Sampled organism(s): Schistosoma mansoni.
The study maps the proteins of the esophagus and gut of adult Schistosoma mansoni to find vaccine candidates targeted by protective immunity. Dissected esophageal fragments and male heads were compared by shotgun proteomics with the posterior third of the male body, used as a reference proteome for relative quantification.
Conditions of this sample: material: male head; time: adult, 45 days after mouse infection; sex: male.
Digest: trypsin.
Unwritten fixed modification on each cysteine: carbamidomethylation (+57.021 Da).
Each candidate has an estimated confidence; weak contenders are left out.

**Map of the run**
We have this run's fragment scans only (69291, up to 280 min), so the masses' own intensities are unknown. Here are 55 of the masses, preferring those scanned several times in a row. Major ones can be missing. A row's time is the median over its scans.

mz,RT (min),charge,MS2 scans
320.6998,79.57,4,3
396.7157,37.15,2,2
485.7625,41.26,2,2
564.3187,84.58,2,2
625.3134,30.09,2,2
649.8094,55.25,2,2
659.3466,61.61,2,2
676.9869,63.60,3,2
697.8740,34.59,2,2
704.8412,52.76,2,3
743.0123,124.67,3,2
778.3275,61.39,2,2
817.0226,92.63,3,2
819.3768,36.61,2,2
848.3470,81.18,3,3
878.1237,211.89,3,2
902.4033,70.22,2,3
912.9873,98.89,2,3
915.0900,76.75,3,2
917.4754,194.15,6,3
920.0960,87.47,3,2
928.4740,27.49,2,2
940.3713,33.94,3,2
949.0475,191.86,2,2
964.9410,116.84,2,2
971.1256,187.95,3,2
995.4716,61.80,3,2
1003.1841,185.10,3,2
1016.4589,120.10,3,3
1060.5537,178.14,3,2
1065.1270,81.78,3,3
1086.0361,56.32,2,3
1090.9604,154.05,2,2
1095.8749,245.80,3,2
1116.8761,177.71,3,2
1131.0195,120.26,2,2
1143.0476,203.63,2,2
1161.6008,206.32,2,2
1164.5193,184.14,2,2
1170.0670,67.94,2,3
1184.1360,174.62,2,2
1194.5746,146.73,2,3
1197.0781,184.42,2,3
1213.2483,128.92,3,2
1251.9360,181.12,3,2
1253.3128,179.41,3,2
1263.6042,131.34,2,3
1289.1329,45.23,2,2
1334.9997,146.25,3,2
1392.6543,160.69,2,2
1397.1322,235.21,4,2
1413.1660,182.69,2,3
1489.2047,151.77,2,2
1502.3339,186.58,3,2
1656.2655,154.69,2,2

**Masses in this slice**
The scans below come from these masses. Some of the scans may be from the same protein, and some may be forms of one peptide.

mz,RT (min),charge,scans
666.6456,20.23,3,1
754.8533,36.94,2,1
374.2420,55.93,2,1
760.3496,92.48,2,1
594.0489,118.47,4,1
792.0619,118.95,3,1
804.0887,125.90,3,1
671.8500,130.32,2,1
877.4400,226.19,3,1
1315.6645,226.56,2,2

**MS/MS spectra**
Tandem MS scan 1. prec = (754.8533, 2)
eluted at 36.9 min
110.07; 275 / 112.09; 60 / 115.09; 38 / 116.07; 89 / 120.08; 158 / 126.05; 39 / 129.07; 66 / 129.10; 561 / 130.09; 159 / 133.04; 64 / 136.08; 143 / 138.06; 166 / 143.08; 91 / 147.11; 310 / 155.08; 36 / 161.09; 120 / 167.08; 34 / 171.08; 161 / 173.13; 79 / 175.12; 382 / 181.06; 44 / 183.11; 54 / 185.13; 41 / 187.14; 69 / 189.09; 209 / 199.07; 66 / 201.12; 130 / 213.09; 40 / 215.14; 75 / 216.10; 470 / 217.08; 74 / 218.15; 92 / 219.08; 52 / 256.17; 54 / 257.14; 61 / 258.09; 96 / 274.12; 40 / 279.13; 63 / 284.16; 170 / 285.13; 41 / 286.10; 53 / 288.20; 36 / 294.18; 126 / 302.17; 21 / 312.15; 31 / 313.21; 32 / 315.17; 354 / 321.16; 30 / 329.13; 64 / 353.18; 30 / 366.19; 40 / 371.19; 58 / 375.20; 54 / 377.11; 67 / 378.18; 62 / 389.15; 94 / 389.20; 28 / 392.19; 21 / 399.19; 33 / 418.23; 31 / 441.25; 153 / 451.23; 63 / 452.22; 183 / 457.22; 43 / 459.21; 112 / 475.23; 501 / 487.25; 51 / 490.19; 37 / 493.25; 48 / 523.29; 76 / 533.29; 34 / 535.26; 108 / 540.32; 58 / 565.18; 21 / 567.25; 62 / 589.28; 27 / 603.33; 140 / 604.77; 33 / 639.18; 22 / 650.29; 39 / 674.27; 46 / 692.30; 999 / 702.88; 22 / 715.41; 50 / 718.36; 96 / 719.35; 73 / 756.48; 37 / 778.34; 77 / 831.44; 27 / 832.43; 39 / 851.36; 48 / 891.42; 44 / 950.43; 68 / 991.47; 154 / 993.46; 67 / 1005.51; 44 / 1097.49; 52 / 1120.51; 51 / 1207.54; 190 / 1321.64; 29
Candidate: STLSECLDKPCAK
ID confidence: 90%
Runners-up: nothing close
From: Venom protein (G4VTQ2)
Matched peaks:
y1-H2O 129.10
y1-NH3 130.09
Imm-C(cam) 133.04
y1 147.11
a2 161.09
b2-H2O 171.08
b2 189.09
y2-NH3 201.12
y2 218.15
b3-H2O 284.16
b3 302.17
internal PCA 329.13
b4-H2O 371.19
internal SEC 377.11
y3 378.18
internal CLD 389.15
b4 389.20
y4-H2O 457.22
y4 475.23
y5 603.33
y6 718.36
y7 831.44
y8 991.47
y9 1120.51
y10 1207.54

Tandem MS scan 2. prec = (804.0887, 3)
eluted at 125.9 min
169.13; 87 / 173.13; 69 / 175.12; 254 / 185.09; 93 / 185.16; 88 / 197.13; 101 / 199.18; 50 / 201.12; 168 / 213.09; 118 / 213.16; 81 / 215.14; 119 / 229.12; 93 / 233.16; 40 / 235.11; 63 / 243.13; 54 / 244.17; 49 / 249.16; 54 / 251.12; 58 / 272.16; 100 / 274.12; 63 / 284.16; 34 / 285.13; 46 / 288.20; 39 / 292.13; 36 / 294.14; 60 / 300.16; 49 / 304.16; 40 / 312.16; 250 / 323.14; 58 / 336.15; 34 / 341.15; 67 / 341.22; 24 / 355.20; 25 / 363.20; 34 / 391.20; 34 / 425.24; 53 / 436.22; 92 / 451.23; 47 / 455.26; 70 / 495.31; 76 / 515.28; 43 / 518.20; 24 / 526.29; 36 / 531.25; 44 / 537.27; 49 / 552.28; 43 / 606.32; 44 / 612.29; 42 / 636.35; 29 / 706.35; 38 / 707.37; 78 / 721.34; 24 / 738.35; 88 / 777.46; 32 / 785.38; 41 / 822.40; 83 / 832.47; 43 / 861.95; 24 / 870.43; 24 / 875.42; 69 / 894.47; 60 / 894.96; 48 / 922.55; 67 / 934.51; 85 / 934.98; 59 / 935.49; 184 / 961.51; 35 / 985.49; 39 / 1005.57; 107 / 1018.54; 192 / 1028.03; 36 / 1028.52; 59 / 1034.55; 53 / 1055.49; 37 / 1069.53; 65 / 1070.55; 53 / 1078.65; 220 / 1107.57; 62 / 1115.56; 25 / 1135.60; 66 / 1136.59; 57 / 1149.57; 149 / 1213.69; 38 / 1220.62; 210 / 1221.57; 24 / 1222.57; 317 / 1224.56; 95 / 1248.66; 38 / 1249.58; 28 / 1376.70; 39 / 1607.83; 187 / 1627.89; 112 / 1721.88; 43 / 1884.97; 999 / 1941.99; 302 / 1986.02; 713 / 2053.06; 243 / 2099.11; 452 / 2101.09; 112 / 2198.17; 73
Candidate: DPVITPCGITYDRPSIISHLR
ID confidence: 99%
Runners-up: nothing close
From: E3 ubiquitin-protein ligase CHIP (A0A3Q0KS20)
Matched peaks:
y1 175.12
a2 185.09
b2 213.09
internal GIT 272.16
a3 284.16
y2 288.20
b3-H2O 294.14
b3 312.16
b4 425.24
b5 526.29
y8 922.55
y9 1078.65
y14 1627.89
y16 1884.97
y18 2099.11
y19 2198.17

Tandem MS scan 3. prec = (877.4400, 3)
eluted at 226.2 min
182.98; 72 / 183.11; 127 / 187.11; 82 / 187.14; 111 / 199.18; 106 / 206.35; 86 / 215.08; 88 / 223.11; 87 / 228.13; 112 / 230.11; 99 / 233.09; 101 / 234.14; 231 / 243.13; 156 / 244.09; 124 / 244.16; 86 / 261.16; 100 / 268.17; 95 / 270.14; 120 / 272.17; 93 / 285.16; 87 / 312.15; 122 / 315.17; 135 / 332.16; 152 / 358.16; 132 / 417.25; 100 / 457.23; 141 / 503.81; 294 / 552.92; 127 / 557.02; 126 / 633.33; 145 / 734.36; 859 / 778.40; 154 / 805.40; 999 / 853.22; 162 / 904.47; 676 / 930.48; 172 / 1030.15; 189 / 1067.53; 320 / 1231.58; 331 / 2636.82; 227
Candidate: DPVLTQYLLDELYYVATSEIER
ID confidence: 90%
Runners-up: nothing close
From: Adenine phosphoribosyltransferase (G4VQJ3)
Matched peaks:
internal TQ 230.11
internal EL 243.13
b3 312.15
y3 417.25
y6 734.36
y7 805.40
y8 904.47
b8 930.48
y9 1067.53

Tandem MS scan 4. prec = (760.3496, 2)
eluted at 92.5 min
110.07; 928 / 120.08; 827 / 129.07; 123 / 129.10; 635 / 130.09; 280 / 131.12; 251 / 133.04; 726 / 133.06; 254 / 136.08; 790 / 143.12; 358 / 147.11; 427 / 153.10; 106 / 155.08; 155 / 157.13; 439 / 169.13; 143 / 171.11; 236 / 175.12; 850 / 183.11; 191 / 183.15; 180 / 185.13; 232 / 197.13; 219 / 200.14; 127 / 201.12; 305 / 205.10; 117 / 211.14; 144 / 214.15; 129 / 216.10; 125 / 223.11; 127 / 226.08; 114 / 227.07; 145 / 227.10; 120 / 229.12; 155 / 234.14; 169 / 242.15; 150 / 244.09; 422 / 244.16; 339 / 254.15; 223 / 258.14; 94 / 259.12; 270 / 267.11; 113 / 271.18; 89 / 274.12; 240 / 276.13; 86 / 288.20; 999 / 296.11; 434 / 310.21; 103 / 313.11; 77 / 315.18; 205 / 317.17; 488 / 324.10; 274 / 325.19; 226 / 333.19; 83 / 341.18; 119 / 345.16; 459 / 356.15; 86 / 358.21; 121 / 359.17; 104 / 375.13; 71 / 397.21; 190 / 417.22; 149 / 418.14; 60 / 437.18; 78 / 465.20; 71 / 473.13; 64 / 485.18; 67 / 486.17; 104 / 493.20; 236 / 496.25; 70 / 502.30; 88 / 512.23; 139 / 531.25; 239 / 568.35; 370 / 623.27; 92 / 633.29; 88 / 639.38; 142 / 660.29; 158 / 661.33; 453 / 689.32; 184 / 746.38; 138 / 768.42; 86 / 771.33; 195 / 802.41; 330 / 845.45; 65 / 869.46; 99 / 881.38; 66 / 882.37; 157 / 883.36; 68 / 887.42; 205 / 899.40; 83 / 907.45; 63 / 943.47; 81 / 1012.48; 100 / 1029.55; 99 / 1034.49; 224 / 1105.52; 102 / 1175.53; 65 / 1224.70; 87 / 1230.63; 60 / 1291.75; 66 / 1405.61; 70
Candidate: ALCYIQMQDYSK
ID confidence: 99%
Runners-up: nothing close
From: E3 ubiquitin-protein ligase CHIP (A0A3Q0KS20)
Matched peaks:
y1-H2O 129.10
y1-NH3 130.09
Imm-C(cam) 133.04
Imm-Y 136.08
y1 147.11
a2 157.13
b2 185.13
y2 234.14
b3 345.16
y3 397.21
y4 512.23
y5-NH3 623.27
y6 771.33
y7-H2O 881.38
y7-NH3 882.37
y7 899.40
y8 1012.48
y9 1175.53

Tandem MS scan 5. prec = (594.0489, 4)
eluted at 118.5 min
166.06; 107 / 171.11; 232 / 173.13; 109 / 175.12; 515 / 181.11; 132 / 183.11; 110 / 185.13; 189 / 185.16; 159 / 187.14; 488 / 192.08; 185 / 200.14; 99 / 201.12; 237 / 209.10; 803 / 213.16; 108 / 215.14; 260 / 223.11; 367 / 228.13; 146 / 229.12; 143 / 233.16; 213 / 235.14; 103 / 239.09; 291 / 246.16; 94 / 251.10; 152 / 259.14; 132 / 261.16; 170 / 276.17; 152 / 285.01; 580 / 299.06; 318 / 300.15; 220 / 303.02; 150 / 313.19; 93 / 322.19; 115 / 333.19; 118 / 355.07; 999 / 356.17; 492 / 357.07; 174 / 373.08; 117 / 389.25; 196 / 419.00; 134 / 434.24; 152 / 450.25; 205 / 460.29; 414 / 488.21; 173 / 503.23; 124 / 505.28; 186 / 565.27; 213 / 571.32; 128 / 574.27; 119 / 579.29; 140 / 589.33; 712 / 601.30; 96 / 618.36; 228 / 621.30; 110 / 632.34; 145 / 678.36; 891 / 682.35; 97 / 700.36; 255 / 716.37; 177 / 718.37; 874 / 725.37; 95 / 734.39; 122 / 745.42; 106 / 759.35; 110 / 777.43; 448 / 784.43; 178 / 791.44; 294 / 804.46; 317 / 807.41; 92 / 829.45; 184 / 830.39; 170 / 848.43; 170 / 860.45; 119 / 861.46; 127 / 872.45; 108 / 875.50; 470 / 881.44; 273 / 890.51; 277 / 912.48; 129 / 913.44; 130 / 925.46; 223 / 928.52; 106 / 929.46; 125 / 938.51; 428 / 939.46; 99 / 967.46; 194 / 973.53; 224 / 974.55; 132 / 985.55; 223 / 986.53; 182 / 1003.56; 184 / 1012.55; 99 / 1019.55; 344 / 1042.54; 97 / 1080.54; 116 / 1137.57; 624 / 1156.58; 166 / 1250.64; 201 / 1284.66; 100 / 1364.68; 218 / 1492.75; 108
Candidate: AHFFAGQAHLGLNQYEEALTR
ID confidence: 99%
Runners-up: nothing close
From: E3 ubiquitin-protein ligase CHIP (A0A3Q0KS20)
Matched peaks:
y1 175.12
a2 181.11
b2 209.10
y2-NH3 259.14
y2 276.17
internal AHL 322.19
b3 356.17
y3 389.25
internal QAHL 450.25
y4 460.29
b4 503.23
y5-H2O 571.32
b5 574.27
y5 589.33
y6-H2O 700.36
y6 718.37
b7 759.35
b8 830.39
y7 881.44
a9 939.46
b9 967.46
b10 1080.54
b11 1137.57
b12 1250.64
b13 1364.68
b14 1492.75

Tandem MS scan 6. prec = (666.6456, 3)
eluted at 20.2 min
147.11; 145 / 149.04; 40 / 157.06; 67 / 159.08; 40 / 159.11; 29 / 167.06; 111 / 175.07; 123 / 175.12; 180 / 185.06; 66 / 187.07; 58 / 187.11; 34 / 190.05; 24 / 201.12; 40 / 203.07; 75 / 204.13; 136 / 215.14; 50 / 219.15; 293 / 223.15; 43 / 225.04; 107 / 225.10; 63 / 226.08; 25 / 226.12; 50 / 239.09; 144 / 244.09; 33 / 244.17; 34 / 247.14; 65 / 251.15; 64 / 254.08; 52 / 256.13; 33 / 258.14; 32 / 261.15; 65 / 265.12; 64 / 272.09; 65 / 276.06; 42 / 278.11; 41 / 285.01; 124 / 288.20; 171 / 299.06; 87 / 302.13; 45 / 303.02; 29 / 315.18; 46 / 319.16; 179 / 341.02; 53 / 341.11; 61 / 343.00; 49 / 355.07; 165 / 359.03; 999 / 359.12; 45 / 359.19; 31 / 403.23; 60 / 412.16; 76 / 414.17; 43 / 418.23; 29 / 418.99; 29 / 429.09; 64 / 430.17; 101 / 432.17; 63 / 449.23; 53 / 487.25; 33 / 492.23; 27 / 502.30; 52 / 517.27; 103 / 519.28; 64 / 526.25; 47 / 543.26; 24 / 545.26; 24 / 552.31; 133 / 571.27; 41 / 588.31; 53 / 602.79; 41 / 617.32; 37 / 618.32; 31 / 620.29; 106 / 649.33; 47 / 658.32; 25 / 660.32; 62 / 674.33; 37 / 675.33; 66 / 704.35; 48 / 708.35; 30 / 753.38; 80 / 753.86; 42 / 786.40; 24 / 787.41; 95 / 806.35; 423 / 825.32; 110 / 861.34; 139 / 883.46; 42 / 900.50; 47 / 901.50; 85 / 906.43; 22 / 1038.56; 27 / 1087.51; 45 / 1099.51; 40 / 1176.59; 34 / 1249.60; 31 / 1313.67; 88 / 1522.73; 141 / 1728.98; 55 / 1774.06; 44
Candidate: DSSSVDAAQNNRPHTVDGK
ID confidence: 99%
Runners-up: nothing close
From: Putative heterogeneous nuclear ribonucleoprotein (A0A3Q0KF16)
Matched peaks:
y1 147.11
a2 175.07
b2-H2O 185.06
y2-NH3 187.11
b2 203.07
y2 204.13
b3-H2O 272.09
y3-NH3 302.13
y3 319.16
b4-H2O 359.12
y4 418.23
y5 519.28
y12-NH3^2 660.32
y13^2 704.35
y7 753.38
b9 861.34
y14 1522.73

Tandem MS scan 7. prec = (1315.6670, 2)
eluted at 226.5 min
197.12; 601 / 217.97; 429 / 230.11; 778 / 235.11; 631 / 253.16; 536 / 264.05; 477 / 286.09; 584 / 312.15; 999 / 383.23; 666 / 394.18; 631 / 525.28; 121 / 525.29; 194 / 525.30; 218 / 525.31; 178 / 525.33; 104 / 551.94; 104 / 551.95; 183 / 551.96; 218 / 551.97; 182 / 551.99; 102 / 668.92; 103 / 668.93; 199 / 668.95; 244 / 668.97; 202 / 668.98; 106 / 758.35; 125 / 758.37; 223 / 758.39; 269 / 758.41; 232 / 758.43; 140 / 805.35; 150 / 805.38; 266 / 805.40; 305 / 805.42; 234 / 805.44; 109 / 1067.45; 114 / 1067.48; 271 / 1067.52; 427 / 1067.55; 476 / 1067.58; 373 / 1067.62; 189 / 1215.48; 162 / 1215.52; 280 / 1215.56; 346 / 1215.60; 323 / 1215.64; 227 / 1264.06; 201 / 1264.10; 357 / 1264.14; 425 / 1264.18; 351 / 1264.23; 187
The same neutral mass as scan 3, at another charge and at about the same time. The peaks in common include that scan's b3, y7 and y9.
Candidate: DPVLTQYLLDELYYVATSEIER
ID confidence: 60%
Runners-up: nothing close
From: Adenine phosphoribosyltransferase (G4VQJ3), if the peptide is right
Matched peaks:
b3 312.15
y7 805.40
y9 1067.55

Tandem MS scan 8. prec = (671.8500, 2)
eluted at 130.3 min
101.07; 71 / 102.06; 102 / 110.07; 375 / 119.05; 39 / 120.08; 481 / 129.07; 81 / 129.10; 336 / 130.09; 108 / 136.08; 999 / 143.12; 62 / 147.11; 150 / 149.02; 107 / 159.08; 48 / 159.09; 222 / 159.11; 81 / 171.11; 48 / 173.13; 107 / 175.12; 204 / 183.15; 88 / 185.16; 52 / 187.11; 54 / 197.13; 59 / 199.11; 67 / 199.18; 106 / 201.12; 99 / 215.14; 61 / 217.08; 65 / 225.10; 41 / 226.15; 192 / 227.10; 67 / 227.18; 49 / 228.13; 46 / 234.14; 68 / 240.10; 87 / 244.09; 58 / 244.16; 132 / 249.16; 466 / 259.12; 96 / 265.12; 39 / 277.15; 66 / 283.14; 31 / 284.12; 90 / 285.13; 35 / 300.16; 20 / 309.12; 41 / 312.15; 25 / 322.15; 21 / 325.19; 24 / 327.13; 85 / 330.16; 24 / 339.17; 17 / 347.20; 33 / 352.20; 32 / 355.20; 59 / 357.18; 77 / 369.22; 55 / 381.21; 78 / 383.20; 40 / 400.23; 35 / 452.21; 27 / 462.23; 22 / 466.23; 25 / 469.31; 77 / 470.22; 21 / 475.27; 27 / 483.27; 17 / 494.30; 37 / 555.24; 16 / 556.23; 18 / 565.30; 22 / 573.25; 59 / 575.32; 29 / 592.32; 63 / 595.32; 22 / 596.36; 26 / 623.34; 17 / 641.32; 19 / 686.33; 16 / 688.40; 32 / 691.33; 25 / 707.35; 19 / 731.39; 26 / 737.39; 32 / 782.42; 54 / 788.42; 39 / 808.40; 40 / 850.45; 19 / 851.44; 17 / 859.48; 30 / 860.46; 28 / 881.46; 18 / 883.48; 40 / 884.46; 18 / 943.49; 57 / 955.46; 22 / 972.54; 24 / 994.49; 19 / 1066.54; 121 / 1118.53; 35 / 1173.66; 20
Candidate: YISELNELFSK
ID confidence: 99%
Runners-up: nothing close
From: E3 ubiquitin-protein ligase CHIP (A0A3Q0KS20)
Matched peaks:
Imm-E 102.06
Imm-F 120.08
y1-H2O 129.10
y1-NH3 130.09
Imm-Y 136.08
y1 147.11
y2 234.14
a2 249.16
b2 277.15
internal ISE-H2O 312.15
internal ISE 330.16
internal ELN-H2O 339.17
internal ELN 357.18
y3 381.21
y4 494.30
y5 623.34
y6 737.39
y9 1066.54

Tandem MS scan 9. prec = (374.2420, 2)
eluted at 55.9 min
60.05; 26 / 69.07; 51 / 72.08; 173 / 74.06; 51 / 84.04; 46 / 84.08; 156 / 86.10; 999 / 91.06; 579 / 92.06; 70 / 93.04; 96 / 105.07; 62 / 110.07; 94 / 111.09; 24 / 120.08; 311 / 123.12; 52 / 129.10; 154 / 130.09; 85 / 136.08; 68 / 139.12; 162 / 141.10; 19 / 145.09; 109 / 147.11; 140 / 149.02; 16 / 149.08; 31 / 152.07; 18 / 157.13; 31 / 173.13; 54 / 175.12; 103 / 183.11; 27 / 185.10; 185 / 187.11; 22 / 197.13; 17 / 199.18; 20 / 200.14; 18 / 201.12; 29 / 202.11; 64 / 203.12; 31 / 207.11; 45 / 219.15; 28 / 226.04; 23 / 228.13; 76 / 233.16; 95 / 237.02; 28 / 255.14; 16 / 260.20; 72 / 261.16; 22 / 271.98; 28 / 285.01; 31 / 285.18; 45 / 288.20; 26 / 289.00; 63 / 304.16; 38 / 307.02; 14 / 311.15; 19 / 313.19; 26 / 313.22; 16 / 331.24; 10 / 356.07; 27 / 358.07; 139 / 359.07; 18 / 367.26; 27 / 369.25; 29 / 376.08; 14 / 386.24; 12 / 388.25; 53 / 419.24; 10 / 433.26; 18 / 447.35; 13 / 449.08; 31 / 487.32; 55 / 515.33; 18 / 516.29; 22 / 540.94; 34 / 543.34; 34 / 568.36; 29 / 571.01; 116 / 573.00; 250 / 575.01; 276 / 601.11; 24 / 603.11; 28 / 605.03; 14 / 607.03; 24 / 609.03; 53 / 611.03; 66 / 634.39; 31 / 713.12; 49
Candidate: IFVGALK
ID confidence: 99%
Runners-up: nothing close
From: Putative heterogeneous nuclear ribonucleoprotein (A0A3Q0KF16)
Matched peaks:
Imm-V 72.08
Imm-K-NH3 84.08
Imm-L/I 86.10
Imm-F 120.08
y1-H2O 129.10
y1-NH3 130.09
y1 147.11
internal VGA 228.13
a2 233.16
y2 260.20
b2 261.16
internal FVG 304.16
y3-H2O 313.22
y3 331.24
y4 388.25
y5 487.32
y6 634.39

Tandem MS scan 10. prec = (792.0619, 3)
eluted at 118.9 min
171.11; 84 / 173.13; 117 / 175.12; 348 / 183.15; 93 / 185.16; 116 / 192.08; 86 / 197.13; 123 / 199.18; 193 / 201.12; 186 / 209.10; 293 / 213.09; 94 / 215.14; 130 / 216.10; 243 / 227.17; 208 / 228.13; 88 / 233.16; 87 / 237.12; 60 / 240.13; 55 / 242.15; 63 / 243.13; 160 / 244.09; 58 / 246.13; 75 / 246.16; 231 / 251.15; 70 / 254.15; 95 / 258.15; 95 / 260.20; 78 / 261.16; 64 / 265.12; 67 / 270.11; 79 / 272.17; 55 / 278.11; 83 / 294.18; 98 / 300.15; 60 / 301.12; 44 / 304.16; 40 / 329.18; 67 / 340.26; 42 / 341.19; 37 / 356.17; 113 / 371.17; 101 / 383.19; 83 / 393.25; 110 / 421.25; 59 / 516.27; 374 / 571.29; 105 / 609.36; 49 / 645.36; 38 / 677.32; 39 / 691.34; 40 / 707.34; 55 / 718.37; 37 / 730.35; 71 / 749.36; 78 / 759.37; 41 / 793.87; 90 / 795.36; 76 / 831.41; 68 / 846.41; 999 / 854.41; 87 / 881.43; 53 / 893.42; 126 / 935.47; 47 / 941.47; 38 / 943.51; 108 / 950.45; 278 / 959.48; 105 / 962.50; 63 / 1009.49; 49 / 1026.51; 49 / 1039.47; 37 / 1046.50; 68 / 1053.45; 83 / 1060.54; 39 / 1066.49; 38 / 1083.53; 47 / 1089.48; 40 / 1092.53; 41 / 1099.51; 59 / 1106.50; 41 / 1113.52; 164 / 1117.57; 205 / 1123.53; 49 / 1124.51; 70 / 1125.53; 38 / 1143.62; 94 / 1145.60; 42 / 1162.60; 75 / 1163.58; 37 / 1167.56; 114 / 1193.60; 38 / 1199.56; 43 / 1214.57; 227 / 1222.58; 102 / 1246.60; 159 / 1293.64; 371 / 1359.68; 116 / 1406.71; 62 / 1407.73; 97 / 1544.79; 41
Candidate: AHFFAGQAHLGLNQYEEALTR with an M+1 precursor
ID confidence: 50%
Runners-up: AHFFAGQ(deam)AHLGLNQYEEALTR [40%]
A deamidated peptide is hard to tell from a heavier isotope of the unmodified one.
From: E3 ubiquitin-protein ligase CHIP (A0A3Q0KS20)
Matched peaks for the leading candidate:
y1 175.12
b2 209.10
b3 356.17
y6 718.37
b7 759.37
y7 881.43
y8 1009.49
y9-NH3 1106.50
y9 1123.53
y11 1293.64
y12 1406.71

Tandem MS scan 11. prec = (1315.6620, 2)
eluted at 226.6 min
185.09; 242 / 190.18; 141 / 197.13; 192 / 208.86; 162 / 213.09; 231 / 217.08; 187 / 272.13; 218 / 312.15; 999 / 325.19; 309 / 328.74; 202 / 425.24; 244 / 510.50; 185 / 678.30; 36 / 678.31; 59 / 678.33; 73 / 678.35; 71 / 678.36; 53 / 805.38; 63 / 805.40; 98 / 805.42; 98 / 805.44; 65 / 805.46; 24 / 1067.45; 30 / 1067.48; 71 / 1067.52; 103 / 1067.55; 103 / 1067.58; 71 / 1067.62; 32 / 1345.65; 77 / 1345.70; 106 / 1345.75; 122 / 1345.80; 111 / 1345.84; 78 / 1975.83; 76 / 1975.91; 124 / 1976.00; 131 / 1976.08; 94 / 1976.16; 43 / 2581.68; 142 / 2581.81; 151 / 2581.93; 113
The same neutral mass as scan 3, in a different charge state and at about the same time. The peaks in common include scan 3's b3, y7 and y9.
Candidate: DPVLTQYLLDELYYVATSEIER
ID confidence: 60%
Runners-up: nothing close
From: Adenine phosphoribosyltransferase (G4VQJ3), if the peptide is right
Matched peaks:
a2 185.09
b2 213.09
b3 312.15
b4 425.24
y7 805.40
y9 1067.55

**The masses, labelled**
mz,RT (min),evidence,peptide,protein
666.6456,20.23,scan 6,DSSSVDAAQNNRPHTVDGK,Putative heterogeneous nuclear ribonucleoprotein (A0A3Q0KF16)
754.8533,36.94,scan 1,STLSECLDKPCAK,Venom protein (G4VTQ2)
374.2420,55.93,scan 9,IFVGALK,Putative heterogeneous nuclear ribonucleoprotein (A0A3Q0KF16)
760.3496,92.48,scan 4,ALCYIQMQDYSK,E3 ubiquitin-protein ligase CHIP (A0A3Q0KS20)
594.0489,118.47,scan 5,AHFFAGQAHLGLNQYEEALTR,E3 ubiquitin-protein ligase CHIP (A0A3Q0KS20)
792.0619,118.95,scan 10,AHFFAGQAHLGLNQYEEALTR with an M+1 precursor (uncertain),E3 ubiquitin-protein ligase CHIP (A0A3Q0KS20)
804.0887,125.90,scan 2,DPVITPCGITYDRPSIISHLR,E3 ubiquitin-protein ligase CHIP (A0A3Q0KS20)
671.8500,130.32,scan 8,YISELNELFSK,E3 ubiquitin-protein ligase CHIP (A0A3Q0KS20)
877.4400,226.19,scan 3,DPVLTQYLLDELYYVATSEIER,Adenine phosphoribosyltransferase (G4VQJ3)
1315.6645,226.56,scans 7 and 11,DPVLTQYLLDELYYVATSEIER (uncertain),"Adenine phosphoribosyltransferase (G4VQJ3), if the peptide is right"

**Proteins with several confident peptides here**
- Scans 2, 4, 5, 8 and 10: 4 peptides of E3 ubiquitin-protein ligase CHIP (A0A3Q0KS20). These scans cover residues 56-67, 85-105, 222-232 and 257-277 of its 318 residues.
- Scans 6 and 9: 2 peptides of Putative heterogeneous nuclear ribonucleoprotein (A0A3Q0KF16). These scans cover residues 64-82 and 106-112 of its 295 residues.